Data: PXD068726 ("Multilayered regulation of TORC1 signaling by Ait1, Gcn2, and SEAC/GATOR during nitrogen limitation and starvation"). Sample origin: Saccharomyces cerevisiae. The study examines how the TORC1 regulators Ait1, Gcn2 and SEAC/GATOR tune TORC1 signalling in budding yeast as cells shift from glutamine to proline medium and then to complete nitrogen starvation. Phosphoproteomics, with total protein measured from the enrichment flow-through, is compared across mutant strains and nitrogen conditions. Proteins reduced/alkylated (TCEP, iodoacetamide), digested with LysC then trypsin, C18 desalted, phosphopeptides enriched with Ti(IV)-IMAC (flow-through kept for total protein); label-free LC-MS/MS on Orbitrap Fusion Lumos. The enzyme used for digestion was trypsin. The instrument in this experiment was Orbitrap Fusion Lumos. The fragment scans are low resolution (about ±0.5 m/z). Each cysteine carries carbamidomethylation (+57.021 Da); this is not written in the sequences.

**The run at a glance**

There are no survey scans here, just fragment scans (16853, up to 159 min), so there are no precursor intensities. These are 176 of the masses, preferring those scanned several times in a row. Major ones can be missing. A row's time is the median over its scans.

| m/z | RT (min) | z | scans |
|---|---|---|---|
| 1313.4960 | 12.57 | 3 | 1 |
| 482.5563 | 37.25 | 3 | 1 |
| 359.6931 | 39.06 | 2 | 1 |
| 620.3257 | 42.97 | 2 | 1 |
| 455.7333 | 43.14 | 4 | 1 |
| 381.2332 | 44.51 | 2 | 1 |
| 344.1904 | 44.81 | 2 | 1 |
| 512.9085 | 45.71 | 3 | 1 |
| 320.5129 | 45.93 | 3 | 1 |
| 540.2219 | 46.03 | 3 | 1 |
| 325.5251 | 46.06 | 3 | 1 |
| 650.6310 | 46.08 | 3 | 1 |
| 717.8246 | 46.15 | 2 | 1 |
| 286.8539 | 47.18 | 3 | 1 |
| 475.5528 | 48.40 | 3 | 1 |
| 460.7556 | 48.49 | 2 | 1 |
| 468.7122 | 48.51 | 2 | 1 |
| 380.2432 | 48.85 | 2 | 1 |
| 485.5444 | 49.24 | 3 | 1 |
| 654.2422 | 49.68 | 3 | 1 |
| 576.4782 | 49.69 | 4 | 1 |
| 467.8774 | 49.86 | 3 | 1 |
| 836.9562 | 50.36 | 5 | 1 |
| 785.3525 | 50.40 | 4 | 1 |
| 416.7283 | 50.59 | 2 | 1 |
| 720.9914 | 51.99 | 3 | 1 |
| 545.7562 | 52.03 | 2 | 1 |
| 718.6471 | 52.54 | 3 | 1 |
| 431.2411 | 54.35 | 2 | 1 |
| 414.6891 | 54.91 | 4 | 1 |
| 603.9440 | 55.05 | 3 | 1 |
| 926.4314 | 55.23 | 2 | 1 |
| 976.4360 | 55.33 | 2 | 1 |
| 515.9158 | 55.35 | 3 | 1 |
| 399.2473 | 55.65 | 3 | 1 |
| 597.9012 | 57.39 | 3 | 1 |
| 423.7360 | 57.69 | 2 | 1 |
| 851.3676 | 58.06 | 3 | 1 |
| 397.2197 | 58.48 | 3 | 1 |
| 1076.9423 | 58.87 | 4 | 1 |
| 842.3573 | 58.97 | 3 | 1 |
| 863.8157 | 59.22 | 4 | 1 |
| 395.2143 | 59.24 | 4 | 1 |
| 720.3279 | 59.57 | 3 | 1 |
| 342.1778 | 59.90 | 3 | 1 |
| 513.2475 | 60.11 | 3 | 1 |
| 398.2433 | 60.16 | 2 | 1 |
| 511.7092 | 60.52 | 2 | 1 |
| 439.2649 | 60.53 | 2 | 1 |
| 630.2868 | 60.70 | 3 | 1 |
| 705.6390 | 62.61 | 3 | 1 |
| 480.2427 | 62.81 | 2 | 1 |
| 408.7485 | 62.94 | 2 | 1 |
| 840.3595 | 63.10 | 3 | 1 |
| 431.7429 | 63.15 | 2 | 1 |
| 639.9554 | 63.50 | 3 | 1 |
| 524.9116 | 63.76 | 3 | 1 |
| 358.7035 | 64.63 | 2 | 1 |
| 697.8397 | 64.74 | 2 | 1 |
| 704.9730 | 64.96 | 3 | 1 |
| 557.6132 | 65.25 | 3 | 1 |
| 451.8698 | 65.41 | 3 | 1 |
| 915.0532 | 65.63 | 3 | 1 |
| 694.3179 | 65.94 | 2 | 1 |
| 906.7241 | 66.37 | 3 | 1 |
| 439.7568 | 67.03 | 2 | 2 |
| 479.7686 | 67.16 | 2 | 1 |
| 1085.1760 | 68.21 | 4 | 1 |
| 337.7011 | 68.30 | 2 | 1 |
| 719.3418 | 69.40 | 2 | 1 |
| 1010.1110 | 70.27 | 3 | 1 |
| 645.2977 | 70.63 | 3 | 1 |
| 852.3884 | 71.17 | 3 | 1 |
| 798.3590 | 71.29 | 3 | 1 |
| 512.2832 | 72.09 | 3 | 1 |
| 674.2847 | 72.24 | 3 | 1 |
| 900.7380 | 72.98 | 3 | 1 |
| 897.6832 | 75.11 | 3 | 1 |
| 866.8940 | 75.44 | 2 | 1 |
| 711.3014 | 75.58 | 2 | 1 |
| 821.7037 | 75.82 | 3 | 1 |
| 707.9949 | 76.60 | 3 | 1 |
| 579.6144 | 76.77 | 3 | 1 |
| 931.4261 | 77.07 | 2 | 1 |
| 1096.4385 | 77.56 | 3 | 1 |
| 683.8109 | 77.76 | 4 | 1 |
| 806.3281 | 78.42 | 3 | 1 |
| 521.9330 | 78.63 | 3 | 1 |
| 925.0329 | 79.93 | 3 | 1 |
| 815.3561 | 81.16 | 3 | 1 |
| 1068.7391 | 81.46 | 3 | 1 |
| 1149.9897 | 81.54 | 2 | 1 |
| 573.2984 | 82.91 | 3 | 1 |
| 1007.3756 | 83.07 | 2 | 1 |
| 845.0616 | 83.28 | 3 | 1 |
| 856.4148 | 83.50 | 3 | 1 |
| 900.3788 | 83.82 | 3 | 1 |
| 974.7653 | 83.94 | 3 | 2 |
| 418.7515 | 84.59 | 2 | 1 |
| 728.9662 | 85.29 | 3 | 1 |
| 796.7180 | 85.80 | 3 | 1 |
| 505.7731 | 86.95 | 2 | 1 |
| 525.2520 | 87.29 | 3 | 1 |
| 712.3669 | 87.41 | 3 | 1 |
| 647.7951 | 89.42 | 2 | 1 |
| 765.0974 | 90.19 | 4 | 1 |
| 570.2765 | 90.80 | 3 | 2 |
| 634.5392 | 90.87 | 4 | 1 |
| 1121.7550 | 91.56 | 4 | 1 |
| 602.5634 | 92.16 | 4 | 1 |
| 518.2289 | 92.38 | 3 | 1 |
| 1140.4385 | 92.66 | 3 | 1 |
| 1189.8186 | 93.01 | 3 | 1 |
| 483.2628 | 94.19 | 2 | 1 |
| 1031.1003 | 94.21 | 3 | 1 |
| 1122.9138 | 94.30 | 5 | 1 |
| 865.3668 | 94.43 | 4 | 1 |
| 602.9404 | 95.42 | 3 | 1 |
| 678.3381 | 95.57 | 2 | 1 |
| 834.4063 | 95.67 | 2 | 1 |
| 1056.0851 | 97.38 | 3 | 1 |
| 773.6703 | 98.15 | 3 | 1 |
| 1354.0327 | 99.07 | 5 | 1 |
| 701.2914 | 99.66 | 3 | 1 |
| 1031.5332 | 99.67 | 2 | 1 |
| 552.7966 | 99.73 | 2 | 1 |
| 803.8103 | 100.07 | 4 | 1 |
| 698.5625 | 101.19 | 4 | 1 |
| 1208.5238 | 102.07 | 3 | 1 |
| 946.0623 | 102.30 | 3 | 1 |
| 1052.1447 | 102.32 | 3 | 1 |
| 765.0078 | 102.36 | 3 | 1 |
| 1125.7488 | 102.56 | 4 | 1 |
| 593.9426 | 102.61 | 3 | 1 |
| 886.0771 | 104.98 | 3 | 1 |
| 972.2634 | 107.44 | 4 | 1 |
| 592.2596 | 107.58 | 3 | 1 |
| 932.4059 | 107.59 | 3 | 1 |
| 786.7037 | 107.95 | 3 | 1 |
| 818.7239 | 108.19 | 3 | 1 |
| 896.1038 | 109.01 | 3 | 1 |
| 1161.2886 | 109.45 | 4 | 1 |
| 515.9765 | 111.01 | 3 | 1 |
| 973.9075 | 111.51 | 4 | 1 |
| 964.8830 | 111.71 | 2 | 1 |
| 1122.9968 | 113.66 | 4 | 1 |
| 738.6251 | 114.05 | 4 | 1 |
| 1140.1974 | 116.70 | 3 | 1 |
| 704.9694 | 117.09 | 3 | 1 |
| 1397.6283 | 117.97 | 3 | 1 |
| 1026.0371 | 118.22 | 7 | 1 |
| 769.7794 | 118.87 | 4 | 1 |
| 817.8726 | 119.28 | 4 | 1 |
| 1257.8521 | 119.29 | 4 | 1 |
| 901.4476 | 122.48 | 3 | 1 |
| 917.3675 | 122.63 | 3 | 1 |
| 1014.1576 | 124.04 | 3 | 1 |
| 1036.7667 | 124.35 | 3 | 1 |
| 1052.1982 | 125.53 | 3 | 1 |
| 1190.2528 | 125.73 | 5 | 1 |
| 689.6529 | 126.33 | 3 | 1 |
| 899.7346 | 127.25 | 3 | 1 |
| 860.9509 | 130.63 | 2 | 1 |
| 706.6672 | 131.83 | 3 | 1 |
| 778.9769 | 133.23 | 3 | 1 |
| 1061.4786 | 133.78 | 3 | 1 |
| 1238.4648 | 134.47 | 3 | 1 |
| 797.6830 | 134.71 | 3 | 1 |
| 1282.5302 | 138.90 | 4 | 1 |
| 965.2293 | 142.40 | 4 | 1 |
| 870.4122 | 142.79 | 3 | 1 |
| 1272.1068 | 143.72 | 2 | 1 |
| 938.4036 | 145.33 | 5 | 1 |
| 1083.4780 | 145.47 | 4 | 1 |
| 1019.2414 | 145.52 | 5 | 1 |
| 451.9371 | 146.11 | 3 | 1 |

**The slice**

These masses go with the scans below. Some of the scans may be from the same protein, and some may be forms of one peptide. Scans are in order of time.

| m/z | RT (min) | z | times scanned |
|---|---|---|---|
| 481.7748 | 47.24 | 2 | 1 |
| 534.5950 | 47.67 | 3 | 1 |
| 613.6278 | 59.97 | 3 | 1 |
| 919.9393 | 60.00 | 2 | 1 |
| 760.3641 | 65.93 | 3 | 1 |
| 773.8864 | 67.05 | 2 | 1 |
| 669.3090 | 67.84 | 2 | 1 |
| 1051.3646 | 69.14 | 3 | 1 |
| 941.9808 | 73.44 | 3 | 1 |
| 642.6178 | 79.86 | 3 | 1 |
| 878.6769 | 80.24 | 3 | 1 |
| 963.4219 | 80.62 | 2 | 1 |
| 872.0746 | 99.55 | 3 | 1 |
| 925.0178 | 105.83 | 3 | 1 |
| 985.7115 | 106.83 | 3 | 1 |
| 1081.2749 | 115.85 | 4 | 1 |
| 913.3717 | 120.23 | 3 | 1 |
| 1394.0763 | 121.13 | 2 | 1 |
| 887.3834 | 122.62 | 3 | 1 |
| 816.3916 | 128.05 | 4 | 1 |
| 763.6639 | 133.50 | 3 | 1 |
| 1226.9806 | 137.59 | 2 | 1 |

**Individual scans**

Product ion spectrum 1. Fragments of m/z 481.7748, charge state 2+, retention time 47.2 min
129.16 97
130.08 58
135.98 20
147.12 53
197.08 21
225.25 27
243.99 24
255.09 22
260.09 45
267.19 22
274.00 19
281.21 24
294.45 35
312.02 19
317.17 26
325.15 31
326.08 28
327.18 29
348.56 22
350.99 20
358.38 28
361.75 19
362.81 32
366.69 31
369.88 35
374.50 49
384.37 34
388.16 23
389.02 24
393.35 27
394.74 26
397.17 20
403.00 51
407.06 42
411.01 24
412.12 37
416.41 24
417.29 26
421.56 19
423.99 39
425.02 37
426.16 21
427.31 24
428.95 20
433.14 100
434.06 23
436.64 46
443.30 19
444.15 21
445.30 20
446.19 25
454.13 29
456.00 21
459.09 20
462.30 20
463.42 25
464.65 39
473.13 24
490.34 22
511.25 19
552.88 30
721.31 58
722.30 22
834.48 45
Assignments: y1 +K = 147.12; y2 +L = 260.09; y4 +TE = 490.34; y5²⁺ +A = 281.21; y6 +C = 721.31; y7 +L = 834.48; y1-H2O = 129.16; b2-NH3 = 225.25; y6 isotope = 722.30
Proposed peptides: {"KLCATELK": "secure, 99%"}
Protein: Glutamine--fructose-6-phosphate aminotransferase [isomerizing] (GFA1, P14742)

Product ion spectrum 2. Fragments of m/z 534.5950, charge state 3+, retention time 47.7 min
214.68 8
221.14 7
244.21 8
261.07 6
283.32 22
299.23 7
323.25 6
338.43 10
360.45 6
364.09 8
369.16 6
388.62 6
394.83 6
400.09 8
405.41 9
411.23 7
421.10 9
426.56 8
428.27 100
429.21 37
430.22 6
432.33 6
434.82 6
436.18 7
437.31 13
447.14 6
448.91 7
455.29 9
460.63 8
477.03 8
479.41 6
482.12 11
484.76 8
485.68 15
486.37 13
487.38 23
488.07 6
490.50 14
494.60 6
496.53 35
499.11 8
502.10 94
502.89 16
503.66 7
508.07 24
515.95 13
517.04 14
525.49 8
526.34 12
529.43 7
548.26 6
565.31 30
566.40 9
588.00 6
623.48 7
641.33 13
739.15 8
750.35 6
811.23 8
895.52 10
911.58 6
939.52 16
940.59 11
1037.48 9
Assignments: y4 = 428.27; y4²⁺ = 214.68; y5 +H = 565.31; y5²⁺ = 283.32; y7 +GQ = 750.35; y8²⁺ +L = 432.33; y9²⁺ +G = 460.63; y10²⁺ +E = 525.49; b6 = 739.15; b7²⁺ +L = 426.56; b9 +GQ = 1037.48; y4-NH3 = 411.23; y5-NH3 = 548.26; b3-NH3 = 369.16; b6-H3PO4 = 641.33; b9-H3PO4 = 939.52; b8²⁺ or b4-H3PO4 = 455.29; p-H3PO4³⁺ = 502.10; y4 isotope = 429.21; y5 isotope = 566.40; b9-H3PO4 isotope = 940.59
Proposed peptides: {"RQTS[Phospho]EGLGQHPVGR": "favoured, 65%", "RQT[Phospho]SEGLGQHPVGR": "outside chance, 30%"}
The doubt is over which residue is modified.
Protein: Ubiquitin fusion degradation protein 4 (UFD4, P33202)

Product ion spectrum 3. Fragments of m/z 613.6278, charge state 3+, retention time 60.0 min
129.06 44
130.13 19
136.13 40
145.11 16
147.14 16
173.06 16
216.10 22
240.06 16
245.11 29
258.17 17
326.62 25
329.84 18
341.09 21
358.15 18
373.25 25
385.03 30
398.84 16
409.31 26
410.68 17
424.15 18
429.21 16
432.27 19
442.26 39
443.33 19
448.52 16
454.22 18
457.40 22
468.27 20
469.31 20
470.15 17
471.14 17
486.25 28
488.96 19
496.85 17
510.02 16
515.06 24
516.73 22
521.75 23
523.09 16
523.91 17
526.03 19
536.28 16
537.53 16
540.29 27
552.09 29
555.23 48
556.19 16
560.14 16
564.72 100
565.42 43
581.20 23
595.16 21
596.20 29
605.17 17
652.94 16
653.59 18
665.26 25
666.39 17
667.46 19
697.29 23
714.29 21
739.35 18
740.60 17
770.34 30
Assignments: y1 +K = 147.14; y3 +PE = 373.25; y4 +S[Phospho] = 540.29; b3 +KQQ = 385.03; b6 +TID = 714.29; y4-H3PO4 = 442.26; y5-H3PO4 = 555.23; b4-H2O = 468.27; y1-H2O or b2²⁺ = 129.06; b4 or b8²⁺ = 486.25; y5-H3PO4 isotope = 556.19
Proposed peptides: {"KQQTIDEQSQIS[Phospho]PEK": "secure, 99%"}
Protein: 26S proteasome regulatory subunit RPN1 (RPN1, P38764)

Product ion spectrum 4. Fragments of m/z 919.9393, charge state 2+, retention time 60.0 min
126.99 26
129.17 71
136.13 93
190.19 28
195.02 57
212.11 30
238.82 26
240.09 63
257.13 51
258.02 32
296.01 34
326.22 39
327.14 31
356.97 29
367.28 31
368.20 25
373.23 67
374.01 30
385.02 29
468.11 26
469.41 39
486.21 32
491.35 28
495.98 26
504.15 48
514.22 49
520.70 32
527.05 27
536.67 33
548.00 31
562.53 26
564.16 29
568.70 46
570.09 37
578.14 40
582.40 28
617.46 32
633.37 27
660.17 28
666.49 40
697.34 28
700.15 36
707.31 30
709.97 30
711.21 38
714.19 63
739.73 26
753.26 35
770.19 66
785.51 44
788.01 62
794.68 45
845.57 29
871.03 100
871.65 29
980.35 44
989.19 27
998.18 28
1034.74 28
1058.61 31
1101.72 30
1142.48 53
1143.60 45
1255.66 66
The same neutral mass as scan 3, at another charge and at about the same time. The peaks in common include scan 3's b3, b6 and y3.
Assignments: y3 +PEK = 373.23; b2 +KQ = 257.13; b3 +Q = 385.02; b4 +T = 486.21; b6 +ID = 714.19; b9 +EQS = 1058.61; y1-H2O = 129.17; y10-H3PO4 = 1142.48; y11-H3PO4 = 1255.66; b2-NH3 = 240.09; b3-H2O = 367.28; b4-H2O = 468.11; b5-NH3 = 582.40; b6-NH3 = 697.34; a3 = 356.97; p-H3PO4²⁺ = 871.03; y10-H3PO4 isotope = 1143.60
Proposed peptides: {"KQQTIDEQSQIS[Phospho]PEK": "secure, 98%"}
Protein: 26S proteasome regulatory subunit RPN1 (RPN1, P38764)

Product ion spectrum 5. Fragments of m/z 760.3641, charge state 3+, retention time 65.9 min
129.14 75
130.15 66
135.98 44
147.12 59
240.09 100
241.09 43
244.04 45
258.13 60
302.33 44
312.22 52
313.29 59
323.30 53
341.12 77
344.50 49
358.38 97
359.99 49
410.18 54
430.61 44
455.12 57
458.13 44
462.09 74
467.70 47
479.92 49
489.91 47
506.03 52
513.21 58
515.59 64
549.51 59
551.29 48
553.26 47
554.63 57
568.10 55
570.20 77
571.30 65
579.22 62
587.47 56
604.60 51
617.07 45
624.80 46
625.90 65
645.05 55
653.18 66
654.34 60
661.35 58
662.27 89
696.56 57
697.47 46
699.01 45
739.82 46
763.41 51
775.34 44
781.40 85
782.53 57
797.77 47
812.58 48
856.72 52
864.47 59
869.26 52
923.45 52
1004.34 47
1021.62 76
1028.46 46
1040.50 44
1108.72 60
Assignments: y1 +K = 147.12; y8 = 1021.62; y9 +S = 1108.72; y3 or b3 = 358.38
Proposed peptides: {"QQTIDEQSQISPEKQT[Phospho]PNK": "favoured, 75%", "QQT[Phospho]IDEQSQISPEKQTPNK": "outside chance, 10%"}
The doubt is over which residue is modified.
Protein: 26S proteasome regulatory subunit RPN1 (RPN1, P38764)

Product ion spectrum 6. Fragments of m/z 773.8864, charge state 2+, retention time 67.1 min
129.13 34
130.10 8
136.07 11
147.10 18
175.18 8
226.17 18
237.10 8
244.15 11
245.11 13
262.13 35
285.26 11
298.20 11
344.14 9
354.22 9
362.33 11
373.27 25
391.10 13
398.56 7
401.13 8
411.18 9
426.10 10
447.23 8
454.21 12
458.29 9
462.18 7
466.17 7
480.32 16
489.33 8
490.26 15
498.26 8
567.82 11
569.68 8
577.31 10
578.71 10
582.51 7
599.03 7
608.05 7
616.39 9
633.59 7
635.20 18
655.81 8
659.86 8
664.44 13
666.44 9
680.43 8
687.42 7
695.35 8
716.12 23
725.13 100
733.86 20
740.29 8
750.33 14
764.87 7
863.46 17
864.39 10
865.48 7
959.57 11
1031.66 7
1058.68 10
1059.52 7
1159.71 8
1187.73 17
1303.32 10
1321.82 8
Assignments: none made
Proposed peptides: unidentified

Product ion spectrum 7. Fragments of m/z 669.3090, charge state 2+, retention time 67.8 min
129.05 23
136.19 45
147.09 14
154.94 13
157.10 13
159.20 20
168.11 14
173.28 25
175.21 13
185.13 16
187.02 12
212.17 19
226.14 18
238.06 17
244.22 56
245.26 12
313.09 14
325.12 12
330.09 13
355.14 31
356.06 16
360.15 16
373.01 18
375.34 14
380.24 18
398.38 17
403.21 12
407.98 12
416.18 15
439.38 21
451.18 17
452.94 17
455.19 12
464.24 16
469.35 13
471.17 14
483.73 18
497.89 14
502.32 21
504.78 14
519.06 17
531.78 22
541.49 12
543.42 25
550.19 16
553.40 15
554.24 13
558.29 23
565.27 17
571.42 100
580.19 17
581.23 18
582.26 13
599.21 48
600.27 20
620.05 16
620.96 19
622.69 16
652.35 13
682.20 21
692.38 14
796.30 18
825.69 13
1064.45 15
Assignments: y1 +K = 147.09; y2 +P = 244.22; y4 +EE = 502.32; y5 +P = 599.21; y9 = 1064.45; b2 +AT = 173.28; b6 = 558.29; y1-H2O = 129.05; y2-H2O = 226.14; y3-H2O = 355.14; y7-H3PO4 = 796.30; b4-H2O = 313.09; a5 = 416.18; y5 isotope = 600.27
Proposed peptides: {"ATTGLNT[Phospho]PEEPK": "secure, 99%"}
Protein: DUB-associated factor 1 (DUF1, Q99247)

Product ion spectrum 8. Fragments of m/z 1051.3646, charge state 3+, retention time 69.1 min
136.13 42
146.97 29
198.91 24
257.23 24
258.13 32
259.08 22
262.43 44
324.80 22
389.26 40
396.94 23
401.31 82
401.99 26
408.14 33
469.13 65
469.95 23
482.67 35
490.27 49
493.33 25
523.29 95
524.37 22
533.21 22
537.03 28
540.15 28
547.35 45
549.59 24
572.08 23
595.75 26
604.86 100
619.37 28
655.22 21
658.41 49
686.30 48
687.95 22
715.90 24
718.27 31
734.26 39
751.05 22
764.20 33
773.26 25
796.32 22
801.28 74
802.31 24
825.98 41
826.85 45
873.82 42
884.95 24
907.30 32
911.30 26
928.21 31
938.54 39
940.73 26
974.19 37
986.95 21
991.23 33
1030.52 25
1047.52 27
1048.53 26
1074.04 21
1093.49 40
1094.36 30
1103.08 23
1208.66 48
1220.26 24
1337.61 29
Assignments: y3 +NQK = 389.26; y4 +T = 490.27; y5 +E = 619.37; y6 +D = 734.26; b5 = 523.29; b5²⁺ = 262.43; b6 +Y = 686.30; b7 +D = 801.28; b7²⁺ = 401.31; b8²⁺ +Y = 482.67; b9 +E = 1093.49; b9²⁺ = 547.35; b10²⁺ +D = 604.86; b11 +E = 1337.61; y2-H2O = 257.23; y9-H3PO4 = 1047.52; b14-H3PO4²⁺ = 825.98; b18-H3PO4²⁺ = 1103.08; immonium Y = 136.13; b5 isotope = 524.37; b7 isotope = 802.31
Proposed peptides: {"DGRGHYDYEDEES[Phospho]DEEES[Phospho]DDETNQK via the M+1 peak": "secure, 99%"}
Protein: Ribosome biogenesis protein ENP2 (ENP2, P48234)

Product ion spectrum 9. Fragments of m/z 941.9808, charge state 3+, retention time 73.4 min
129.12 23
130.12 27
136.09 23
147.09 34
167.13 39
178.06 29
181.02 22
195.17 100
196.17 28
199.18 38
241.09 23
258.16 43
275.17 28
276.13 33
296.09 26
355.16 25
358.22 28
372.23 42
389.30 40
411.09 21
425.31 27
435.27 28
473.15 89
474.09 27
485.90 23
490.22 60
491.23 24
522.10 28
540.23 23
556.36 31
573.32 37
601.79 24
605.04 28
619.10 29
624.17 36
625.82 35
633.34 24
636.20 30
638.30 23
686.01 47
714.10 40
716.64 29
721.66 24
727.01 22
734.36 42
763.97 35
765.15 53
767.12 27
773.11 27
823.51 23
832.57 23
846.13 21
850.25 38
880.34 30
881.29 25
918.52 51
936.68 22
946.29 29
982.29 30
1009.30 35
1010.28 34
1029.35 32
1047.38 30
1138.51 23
Assignments: y1 +K = 147.09; y2 +Q = 275.17; y3 +N = 389.30; y4 +T = 490.22; y6 +DE = 734.36; y7²⁺ +D = 425.31; y9²⁺ +ES[Phospho] = 573.32; b3 +GHY = 358.22; b4 +D = 473.15; b5 +Y = 636.20; b6 +E = 765.15; b7 +D = 880.34; b8 +E = 1009.30; b9 +E = 1138.51; y1-H2O = 129.12; y9-H3PO4 = 1047.38; a2 = 167.13; b2 or y3²⁺ = 195.17; immonium Y = 136.09; b4 isotope = 474.09; y4 isotope = 491.23
Proposed peptides: {"GHYDYEDEES[Phospho]DEEES[Phospho]DDETNQK via the M+1 peak": "secure, 99%"}
Protein: Ribosome biogenesis protein ENP2 (ENP2, P48234)

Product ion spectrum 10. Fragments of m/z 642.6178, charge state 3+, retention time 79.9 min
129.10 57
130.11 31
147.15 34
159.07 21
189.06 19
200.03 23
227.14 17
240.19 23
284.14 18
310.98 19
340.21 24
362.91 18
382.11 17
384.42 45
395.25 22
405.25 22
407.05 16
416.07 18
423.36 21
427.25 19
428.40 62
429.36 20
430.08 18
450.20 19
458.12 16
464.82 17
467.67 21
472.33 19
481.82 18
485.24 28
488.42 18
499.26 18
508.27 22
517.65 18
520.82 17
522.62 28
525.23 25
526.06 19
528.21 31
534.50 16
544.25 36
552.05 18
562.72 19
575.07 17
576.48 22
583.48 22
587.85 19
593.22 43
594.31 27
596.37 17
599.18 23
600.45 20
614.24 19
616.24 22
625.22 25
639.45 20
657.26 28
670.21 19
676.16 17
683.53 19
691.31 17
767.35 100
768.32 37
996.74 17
Assignments: y1 +K = 147.15; y4 +PPS = 428.40; y5 +G = 485.24; y6 +N = 599.18; y7 +A = 670.21; y8 +P = 767.35; y8²⁺ = 384.42; b3 +S[Phospho]M[Oxidation]T = 416.07; y1-H2O = 129.10; b5-H3PO4 = 544.25; b6-H3PO4 = 657.26; y4 isotope = 429.36; y8 isotope = 768.32
Proposed peptides: {"S[Phospho]M[Oxidation]TPEITSSEPANGPPSK": "favoured, 65%", "SM[Oxidation]T[Phospho]PEITSSEPANGPPSK": "outside chance, 30%"}
The doubt is over which residue is modified.
Protein: Chromo domain-containing protein 1 (CHD1, P32657)

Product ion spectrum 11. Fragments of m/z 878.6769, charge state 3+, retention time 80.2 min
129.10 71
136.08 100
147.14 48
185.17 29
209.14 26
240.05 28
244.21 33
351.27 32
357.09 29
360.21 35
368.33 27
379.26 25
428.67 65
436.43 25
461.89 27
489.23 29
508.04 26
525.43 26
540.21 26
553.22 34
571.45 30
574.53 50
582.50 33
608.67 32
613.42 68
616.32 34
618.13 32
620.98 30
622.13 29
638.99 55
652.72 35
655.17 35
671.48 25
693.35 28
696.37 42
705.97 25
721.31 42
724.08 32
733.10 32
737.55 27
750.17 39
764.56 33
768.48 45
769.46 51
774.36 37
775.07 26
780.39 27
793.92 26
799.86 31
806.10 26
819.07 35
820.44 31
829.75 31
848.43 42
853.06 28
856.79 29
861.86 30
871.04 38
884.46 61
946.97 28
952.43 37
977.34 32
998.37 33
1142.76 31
Assignments: y1 +K = 147.14; y4 +DNI = 489.23; y5 +E = 618.13; y7 +DD = 848.43; y8 +E = 977.34; y18²⁺ = 1142.76; b4 = 351.27; b5²⁺ +Q = 240.05; b7 +QN = 721.31; b8 +Y = 884.46; b14²⁺ = 829.75; y1-H2O = 129.10; b14-H3PO4²⁺ = 780.39; a7 = 693.35; immonium Y = 136.08
Proposed peptides: {"AAAHQQNYFNDS[Phospho]DDEDDEDNIK": "probable, 95%", "AAAHQQNY[Phospho]FNDSDDEDDEDNIK": "outside chance, 5%"}
The doubt is over which residue is modified.
Protein: Chromo domain-containing protein 1 (CHD1, P32657)

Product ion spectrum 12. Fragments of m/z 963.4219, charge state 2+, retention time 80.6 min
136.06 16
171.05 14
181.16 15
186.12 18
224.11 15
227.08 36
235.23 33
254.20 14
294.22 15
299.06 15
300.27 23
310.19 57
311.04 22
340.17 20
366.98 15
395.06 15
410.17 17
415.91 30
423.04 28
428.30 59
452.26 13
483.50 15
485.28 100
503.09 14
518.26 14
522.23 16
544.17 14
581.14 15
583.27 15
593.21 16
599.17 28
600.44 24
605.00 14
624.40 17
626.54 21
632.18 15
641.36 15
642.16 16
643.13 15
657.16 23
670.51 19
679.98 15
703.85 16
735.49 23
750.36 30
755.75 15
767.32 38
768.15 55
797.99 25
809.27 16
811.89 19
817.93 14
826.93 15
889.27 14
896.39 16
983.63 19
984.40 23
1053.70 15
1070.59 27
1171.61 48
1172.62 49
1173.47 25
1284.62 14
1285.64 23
Assignments: y4 = 428.30; y5 +G = 485.28; y6 +N = 599.17; y7 +A = 670.51; y8 +P = 767.32; y9 +E = 896.39; y10 +S = 983.63; y11 +S = 1070.59; y12 +T = 1171.61; y13 +I = 1284.62; b2 +SM[Oxidation] = 235.23; b3 +T[Phospho] = 415.91; b5 +PE = 642.16; y4-H2O = 410.17; y8-NH3 = 750.36; b5-H3PO4 = 544.17; b6-H3PO4 = 657.16
Proposed peptides: {"SM[Oxidation]T[Phospho]PEITSSEPANGPPSK": "probable, 95%"}
Protein: Chromo domain-containing protein 1 (CHD1, P32657)

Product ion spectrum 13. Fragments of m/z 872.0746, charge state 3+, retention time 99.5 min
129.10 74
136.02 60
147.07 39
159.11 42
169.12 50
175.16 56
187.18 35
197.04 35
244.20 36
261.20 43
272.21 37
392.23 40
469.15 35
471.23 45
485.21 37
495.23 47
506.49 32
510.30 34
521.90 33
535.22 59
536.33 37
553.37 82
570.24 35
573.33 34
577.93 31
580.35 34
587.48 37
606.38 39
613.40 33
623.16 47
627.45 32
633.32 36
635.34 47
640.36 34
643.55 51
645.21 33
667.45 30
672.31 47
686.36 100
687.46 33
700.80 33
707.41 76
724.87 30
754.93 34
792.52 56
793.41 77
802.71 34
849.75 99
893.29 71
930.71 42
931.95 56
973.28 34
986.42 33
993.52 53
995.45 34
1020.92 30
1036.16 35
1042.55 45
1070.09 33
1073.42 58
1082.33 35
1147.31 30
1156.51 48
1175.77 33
Assignments: y1 +K = 147.07; y2 +N = 261.20; y4 +FS = 495.23; y6 +PD = 707.41; y8 +GE = 893.29; b3²⁺ +KST = 159.11; b5 +AP = 485.21; b7 +SN = 686.36; b8²⁺ +P = 392.23; b10 +PI = 993.52; b11 +Y = 1156.51; b12²⁺ +P = 627.45; y1-H2O = 129.10; b15-H3PO4²⁺ = 754.93; immonium Y = 136.02; b7 isotope = 687.46
Proposed peptides: {"KSTAPSNPPIYPVS[Phospho]SNGEPDFSNK via the M+1 peak": "uncertain, 50%", "KSTAPSNPPIYPVSS[Phospho]NGEPDFSNK via the M+1 peak": "uncertain, 40%"}
The doubt is over which residue is modified.
Protein: Mitochondrial import receptor subunit TOM70 (TOM70, P07213)

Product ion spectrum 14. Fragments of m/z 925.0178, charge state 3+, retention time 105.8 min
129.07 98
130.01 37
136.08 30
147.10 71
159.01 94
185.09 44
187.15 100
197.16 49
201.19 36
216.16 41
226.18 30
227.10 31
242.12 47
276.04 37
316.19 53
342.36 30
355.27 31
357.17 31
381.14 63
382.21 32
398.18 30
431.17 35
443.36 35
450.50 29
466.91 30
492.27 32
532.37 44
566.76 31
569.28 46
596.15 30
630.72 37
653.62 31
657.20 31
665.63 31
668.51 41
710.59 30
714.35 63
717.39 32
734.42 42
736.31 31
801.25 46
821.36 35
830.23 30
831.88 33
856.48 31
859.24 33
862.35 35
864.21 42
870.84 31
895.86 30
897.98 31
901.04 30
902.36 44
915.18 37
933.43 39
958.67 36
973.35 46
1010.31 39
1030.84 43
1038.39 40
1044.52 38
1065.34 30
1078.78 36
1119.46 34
Assignments: y1 +K = 147.10; y3 +FS = 381.14; y5 +FE = 657.20; y6 +G = 714.35; y7 +S = 801.25; y8 +T = 902.36; y10 +AA = 1044.52; y17²⁺ = 831.88; b2 +DA = 187.15; b3 +E = 316.19; b4 +D = 431.17; b15²⁺ = 821.36; y1-H2O = 129.07; y24-H3PO4³⁺ = 830.23; a2 = 159.01; y9 or y19²⁺ = 973.35
Proposed peptides: {"DAEDETS[Phospho]S[Phospho]DGSKSDGSAATSGFEFSK via the M+1 peak": "outside chance, 30%", "DAEDET[Phospho]S[Phospho]SDGSKSDGSAATSGFEFSK via the M+1 peak": "outside chance, 25%", "DAEDET[Phospho]SS[Phospho]DGSKSDGSAATSGFEFSK via the M+1 peak": "outside chance, 20%"}
The doubt is over which residue is modified.
Protein: 26S proteasome regulatory subunit RPN1 (RPN1, P38764), if the peptide is right

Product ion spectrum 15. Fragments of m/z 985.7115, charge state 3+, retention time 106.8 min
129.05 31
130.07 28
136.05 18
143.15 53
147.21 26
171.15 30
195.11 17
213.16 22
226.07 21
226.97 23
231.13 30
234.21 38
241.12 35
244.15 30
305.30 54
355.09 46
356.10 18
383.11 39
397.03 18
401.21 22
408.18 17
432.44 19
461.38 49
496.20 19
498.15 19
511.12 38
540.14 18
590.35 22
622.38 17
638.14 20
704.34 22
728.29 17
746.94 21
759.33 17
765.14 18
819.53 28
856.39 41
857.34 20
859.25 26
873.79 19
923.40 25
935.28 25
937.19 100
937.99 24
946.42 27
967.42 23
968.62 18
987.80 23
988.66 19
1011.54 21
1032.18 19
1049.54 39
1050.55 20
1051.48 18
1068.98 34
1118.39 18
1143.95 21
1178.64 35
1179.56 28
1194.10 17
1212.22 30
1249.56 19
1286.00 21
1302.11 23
Assignments: y1 +K = 147.21; y2 +S = 234.21; y3 +A = 305.30; y5 +GV = 461.38; y6 +E = 590.35; y7 +N = 704.34; y8 +D = 819.53; y10 +DD = 1049.54; y11 +E = 1178.64; y12 +A = 1249.56; y14²⁺ +NE = 746.94; b2 +GL = 171.15; b4 +ET = 401.21; b18²⁺ = 1011.54; b19²⁺ +D = 1068.98; a2 = 143.15; y10 isotope = 1050.55; y11 isotope = 1179.56
Proposed peptides: {"GLETIDNGAES[Phospho]S[Phospho]ENEAEDDDNEGVASK": "favoured, 70%", "GLET[Phospho]IDNGAES[Phospho]SENEAEDDDNEGVASK": "outside chance, 20%", "GLET[Phospho]IDNGAESS[Phospho]ENEAEDDDNEGVASK": "outside chance, 10%"}
The doubt is over which residue is modified.
Protein: DNA-directed RNA polymerase III subunit RPC4 (RPC53, P25441)

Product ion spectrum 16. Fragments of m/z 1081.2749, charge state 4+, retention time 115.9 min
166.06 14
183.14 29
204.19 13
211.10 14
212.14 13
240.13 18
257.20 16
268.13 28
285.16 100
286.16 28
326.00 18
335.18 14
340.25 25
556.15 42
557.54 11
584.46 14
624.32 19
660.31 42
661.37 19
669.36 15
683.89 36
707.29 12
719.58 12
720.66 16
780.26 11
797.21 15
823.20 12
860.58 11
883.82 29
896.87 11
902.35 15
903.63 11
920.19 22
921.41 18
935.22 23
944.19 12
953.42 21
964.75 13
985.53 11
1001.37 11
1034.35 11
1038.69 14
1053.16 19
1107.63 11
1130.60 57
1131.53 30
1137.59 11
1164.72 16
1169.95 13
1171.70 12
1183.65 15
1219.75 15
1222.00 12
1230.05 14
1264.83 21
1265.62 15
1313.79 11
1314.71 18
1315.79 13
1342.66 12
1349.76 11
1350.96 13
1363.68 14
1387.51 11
Assignments: y2 +GK = 204.19; y3 +M = 335.18; y6 +PLD = 660.31; y10 = 1130.60; b2 +FH = 285.16; b5 +PLE = 624.32; b8 +TDL = 953.42; b18²⁺ = 944.19; y26-H3PO4²⁺ = 1349.76; b6-H2O = 707.29; b12-H2O²⁺ = 683.89; a2 = 257.20; y6 isotope = 661.37; y10 isotope = 1131.53
Proposed peptides: {"FHPLETDLQSDTAAATSTAAASRS[Phospho]PSLQEKPIEMPLDMGK": "outside chance, 30%", "FHPLETDLQS[Phospho]DTAAATSTAAASRSPSLQEKPIEMPLDMGK": "outside chance, 10%", "FHPLETDLQSDTAAATS[Phospho]TAAASRSPSLQEKPIEMPLDMGK": "outside chance, 10%", "FHPLETDLQSDTAAATSTAAASRSPS[Phospho]LQEKPIEMPLDMGK": "outside chance, 10%"}
The doubt is over which residue is modified.
Protein: Transcriptional activator HAP2 (HAP2, P06774), if the peptide is right

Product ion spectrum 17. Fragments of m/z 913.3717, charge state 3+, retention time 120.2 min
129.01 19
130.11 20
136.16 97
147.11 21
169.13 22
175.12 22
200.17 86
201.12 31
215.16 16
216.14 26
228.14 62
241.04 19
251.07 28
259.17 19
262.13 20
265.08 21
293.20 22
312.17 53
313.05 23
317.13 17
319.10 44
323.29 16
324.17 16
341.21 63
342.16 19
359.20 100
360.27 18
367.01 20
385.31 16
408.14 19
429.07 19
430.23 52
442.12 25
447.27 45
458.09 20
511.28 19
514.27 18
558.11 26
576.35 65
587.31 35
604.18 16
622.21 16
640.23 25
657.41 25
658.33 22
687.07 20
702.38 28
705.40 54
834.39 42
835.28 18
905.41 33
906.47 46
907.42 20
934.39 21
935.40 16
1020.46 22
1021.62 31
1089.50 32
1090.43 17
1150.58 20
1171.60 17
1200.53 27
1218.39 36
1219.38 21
Assignments: y1 +R = 175.12; y3 +AL = 359.20; y5 +LD = 587.31; y6 +D = 702.38; y8 +GF = 906.47; y9 +D = 1021.62; y9²⁺ = 511.28; y10 +E = 1150.58; b7 = 934.39; y3-H2O = 341.21; b5-H2O = 640.23; y3 isotope = 360.27; y8 isotope = 907.42
Proposed peptides: {"EREENFEENS[Phospho]EDEDGFDLDALR": "probable, 90%"}
Protein: Protein SDA1 (SDA1, P53313)

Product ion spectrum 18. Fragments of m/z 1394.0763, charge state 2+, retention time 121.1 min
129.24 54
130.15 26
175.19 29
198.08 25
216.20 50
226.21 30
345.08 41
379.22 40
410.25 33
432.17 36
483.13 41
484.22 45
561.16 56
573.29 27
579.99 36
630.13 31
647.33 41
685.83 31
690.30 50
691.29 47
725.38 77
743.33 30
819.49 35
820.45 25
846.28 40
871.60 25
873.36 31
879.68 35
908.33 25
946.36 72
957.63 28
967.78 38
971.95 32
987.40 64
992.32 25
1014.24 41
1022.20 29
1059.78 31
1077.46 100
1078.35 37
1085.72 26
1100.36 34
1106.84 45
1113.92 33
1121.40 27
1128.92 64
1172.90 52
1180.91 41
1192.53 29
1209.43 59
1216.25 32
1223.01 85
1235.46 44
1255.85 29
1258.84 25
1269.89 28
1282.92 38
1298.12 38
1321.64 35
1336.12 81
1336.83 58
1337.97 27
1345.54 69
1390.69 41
Assignments: y1 +R = 175.19; y3 +GL = 345.08; y5 +ES = 561.16; y6 +E = 690.30; y7 +E = 819.49; y9 +EE = 1077.46; y10 +D = 1192.53; y11 +E = 1321.64; b6 = 647.33; y18-H3PO4²⁺ = 1085.72; b2-H2O = 226.21; b7-NH3 = 743.33; b9-NH3 = 987.40; a2 = 216.20; y4 or b4 = 432.17; b19-H3PO4²⁺ or y19-H3PO4²⁺ = 1128.92; y9 isotope = 1078.35
Proposed peptides: {"QDSTSKLEDFFS[Phospho]EDEEEEESGLR via the M+1 peak": "secure, 98%"}
Protein: Transcription elongation factor SPT6 (SPT6, P23615)

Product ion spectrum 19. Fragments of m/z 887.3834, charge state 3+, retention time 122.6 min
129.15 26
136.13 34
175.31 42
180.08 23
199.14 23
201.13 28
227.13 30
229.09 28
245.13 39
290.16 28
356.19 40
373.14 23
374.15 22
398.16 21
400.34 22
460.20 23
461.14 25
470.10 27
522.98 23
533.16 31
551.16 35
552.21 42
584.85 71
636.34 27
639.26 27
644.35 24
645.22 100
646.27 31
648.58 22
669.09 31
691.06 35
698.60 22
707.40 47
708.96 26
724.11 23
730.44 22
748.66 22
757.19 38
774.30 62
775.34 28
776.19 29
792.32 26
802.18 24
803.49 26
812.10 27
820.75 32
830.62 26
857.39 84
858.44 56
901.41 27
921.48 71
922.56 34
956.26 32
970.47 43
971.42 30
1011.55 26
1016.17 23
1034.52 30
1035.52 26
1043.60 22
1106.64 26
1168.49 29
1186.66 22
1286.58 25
Assignments: y1 +R = 175.31; y4 +GVE = 460.20; y7 +ENA = 774.30; y8 +M[Oxidation] = 921.48; y9 +L = 1034.52; y14²⁺ = 803.49; b12²⁺ = 757.19; b3-H2O = 356.19; b8-H3PO4 = 956.26; b14-H3PO4²⁺ = 820.75; b17-H3PO4²⁺ = 1016.17; a4 or y8²⁺ = 461.14; y6 or b5 = 645.22; y7 isotope = 775.34; y8 isotope = 922.56
Proposed peptides: {"EEDDRLS[Phospho]EDDLDLLM[Oxidation]ENAGVER via the M+1 peak": "probable, 95%"}
Protein: Transcription elongation factor SPT6 (SPT6, P23615)

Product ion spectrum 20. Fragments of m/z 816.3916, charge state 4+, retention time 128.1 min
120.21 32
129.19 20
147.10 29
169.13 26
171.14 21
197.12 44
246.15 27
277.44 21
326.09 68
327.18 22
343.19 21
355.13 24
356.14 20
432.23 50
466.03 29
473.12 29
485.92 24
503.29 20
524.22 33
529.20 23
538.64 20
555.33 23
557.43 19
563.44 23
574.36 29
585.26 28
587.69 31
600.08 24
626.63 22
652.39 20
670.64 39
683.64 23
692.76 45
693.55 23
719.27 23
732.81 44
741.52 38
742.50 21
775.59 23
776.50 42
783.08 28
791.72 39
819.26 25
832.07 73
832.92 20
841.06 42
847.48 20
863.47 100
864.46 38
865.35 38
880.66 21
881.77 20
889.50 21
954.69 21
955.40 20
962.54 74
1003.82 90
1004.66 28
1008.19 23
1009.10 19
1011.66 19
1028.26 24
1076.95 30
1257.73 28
Assignments: y1 +K = 147.10; y2 +V = 246.15; y4 +SV = 432.23; y5 +A = 503.29; y6 +A = 574.36; y8 +SD = 776.50; y9 +S = 863.47; y10 +V = 962.54; b15²⁺ = 841.06; b16²⁺ +P = 889.50; b17³⁺ +V = 626.63; b18²⁺ +E = 1003.82; b19²⁺ +F = 1076.95; y1-H2O = 129.19; b13-H3PO4²⁺ = 692.76; b14-H3PO4²⁺ = 741.52; b15-H2O²⁺ = 832.07; b18-H3PO4²⁺ = 954.69; b19-H3PO4²⁺ = 1028.26; a2 = 197.12; p-H3PO4⁴⁺ = 791.72; immonium F = 120.21; y9 isotope = 864.46
Proposed peptides: {"HSQSRAFLSEDGS[Phospho]PTPVEFFVSSDAASVVK via the M+1 peak": "outside chance, 25%", "HS[Phospho]QSRAFLSEDGSPTPVEFFVSSDAASVVK via the M+1 peak": "outside chance, 25%", "HSQSRAFLS[Phospho]EDGSPTPVEFFVSSDAASVVK via the M+1 peak": "outside chance, 20%", "HSQS[Phospho]RAFLSEDGSPTPVEFFVSSDAASVVK via the M+1 peak": "outside chance, 15%"}
The doubt is over which residue is modified.
Protein: Glutamine--fructose-6-phosphate aminotransferase [isomerizing] (GFA1, P14742)

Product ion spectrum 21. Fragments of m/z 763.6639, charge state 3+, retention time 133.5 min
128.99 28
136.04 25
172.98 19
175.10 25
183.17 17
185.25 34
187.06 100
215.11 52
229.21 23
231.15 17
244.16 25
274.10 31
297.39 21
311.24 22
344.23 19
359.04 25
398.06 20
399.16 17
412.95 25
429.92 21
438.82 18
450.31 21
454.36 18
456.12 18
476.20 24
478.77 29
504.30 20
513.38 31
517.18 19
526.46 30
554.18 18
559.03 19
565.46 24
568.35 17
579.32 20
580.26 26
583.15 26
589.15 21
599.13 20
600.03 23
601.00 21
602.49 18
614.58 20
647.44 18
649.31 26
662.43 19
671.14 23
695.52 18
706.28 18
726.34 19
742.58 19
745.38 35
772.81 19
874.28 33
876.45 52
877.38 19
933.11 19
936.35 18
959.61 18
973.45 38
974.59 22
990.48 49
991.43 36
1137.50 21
Assignments: y1 +R = 175.10; y3 +FQ = 450.31; y4 +E = 579.32; y12²⁺ = 772.81; b2 +DV = 215.11; b7 = 745.38; b9 +ID = 973.45; y7-H3PO4 = 876.45; y8-H3PO4 = 990.48; a2 = 187.06; y7-H3PO4 isotope = 877.38; y8-H3PO4 isotope = 991.43
Proposed peptides: {"DVTGDQEIDDINIS[Phospho]DEFQR": "secure, 99%"}
Protein: Uncharacterized protein YFR016C (YFR016C, P43597)

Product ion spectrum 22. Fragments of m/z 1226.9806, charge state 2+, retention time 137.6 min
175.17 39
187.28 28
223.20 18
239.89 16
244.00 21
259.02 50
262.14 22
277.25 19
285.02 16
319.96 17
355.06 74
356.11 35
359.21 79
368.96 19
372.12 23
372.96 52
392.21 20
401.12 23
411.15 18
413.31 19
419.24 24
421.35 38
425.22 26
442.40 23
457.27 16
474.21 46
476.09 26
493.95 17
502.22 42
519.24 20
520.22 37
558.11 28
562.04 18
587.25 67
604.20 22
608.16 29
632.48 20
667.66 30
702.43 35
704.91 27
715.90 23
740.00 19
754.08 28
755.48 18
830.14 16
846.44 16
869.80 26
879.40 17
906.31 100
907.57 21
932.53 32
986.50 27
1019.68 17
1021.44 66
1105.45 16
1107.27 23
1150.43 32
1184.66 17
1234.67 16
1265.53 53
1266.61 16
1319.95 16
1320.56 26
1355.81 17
Relative to scan 17, the neutral mass is about 285.15 Da lighter. Shared peaks include that scan's y1, y3, y5, y6, y8, y9 and y10.
Assignments: y1 +R = 175.17; y3 +AL = 359.21; y4 +D = 474.21; y5 +L = 587.25; y6 +D = 702.43; y8 +GF = 906.31; y9 +D = 1021.44; y10 +E = 1150.43; y11 +D = 1265.53; b2 +EE = 259.02; b3 +N = 372.96; b4 +F = 520.22; y4-NH3 = 457.27; b3-H2O = 355.06; b4-H2O = 502.22; y11 isotope = 1266.61
Proposed peptides: {"EENFEENS[Phospho]EDEDGFDLDALR": "secure, 99%"}
Protein: Protein SDA1 (SDA1, P53313)

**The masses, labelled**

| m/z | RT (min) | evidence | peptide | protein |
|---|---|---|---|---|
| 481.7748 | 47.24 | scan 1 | KLCATELK | GFA1 |
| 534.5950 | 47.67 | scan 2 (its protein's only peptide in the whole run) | RQTS[Phospho]EGLGQHPVGR (site uncertain) | UFD4 (rests on one peptide) |
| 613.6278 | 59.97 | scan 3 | KQQTIDEQSQIS[Phospho]PEK | RPN1 |
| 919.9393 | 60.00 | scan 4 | KQQTIDEQSQIS[Phospho]PEK | RPN1 |
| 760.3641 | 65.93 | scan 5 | QQTIDEQSQISPEKQT[Phospho]PNK (site uncertain) | RPN1 |
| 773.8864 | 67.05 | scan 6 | unassigned | - |
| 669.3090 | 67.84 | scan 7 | ATTGLNT[Phospho]PEEPK | DUF1 |
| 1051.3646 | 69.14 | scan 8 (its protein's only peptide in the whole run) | DGRGHYDYEDEES[Phospho]DEEES[Phospho]DDETNQK via the M+1 peak | ENP2 (rests on one peptide) |
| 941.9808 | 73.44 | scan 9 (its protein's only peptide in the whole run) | GHYDYEDEES[Phospho]DEEES[Phospho]DDETNQK via the M+1 peak | ENP2 (rests on one peptide) |
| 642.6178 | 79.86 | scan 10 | S[Phospho]M[Oxidation]TPEITSSEPANGPPSK (site uncertain) | CHD1 |
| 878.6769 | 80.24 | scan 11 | AAAHQQNYFNDS[Phospho]DDEDDEDNIK (site uncertain) | CHD1 |
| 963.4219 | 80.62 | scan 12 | SM[Oxidation]T[Phospho]PEITSSEPANGPPSK | CHD1 |
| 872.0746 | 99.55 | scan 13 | KSTAPSNPPIYPVS[Phospho]SNGEPDFSNK via the M+1 peak (site uncertain) | TOM70 |
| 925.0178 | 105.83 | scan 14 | DAEDETS[Phospho]S[Phospho]DGSKSDGSAATSGFEFSK via the M+1 peak (only a guess) | RPN1, if the peptide is right |
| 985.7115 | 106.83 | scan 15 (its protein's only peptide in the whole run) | GLETIDNGAES[Phospho]S[Phospho]ENEAEDDDNEGVASK (site uncertain) | RPC53 (rests on one peptide) |
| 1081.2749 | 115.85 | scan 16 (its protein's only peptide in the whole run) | FHPLETDLQSDTAAATSTAAASRS[Phospho]PSLQEKPIEMPLDMGK (only a guess) | HAP2, if the peptide is right (rests on one peptide) |
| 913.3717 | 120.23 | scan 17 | EREENFEENS[Phospho]EDEDGFDLDALR | SDA1 |
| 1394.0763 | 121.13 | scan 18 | QDSTSKLEDFFS[Phospho]EDEEEEESGLR via the M+1 peak | SPT6 |
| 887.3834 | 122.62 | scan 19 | EEDDRLS[Phospho]EDDLDLLM[Oxidation]ENAGVER via the M+1 peak | SPT6 |
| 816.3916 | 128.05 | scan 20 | HSQSRAFLSEDGS[Phospho]PTPVEFFVSSDAASVVK via the M+1 peak (site uncertain) | GFA1 |
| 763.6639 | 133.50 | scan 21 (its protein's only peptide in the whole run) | DVTGDQEIDDINIS[Phospho]DEFQR | YFR016C (rests on one peptide) |
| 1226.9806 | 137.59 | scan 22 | EENFEENS[Phospho]EDEDGFDLDALR | SDA1 |

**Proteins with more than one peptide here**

- Scans 1 and 20: 2 peptides of Glutamine--fructose-6-phosphate aminotransferase [isomerizing] (GFA1, P14742). These scans cover residues 270-299 and 560-567 of its 717 residues.
- Scans 3, 4 and 5: 2 peptides of 26S proteasome regulatory subunit RPN1 (RPN1, P38764). These scans cover residues 8-27 of its 993 residues. Scan 14 may belong here too.
- Scans 8 and 9: 2 peptides of Ribosome biogenesis protein ENP2 (ENP2, P48234). These scans cover residues 538-562 of its 707 residues.
- Scans 10, 11 and 12: 2 peptides of Chromo domain-containing protein 1 (CHD1, P32657). These scans cover residues 25-46 and 1300-1317 of its 1468 residues.
- Scans 17 and 22: 2 peptides of Protein SDA1 (SDA1, P53313). These scans cover residues 269-290 of its 767 residues.
- Scans 18 and 19: 2 peptides of Transcription elongation factor SPT6 (SPT6, P23615). These scans cover residues 88-109 and 144-166 of its 1451 residues.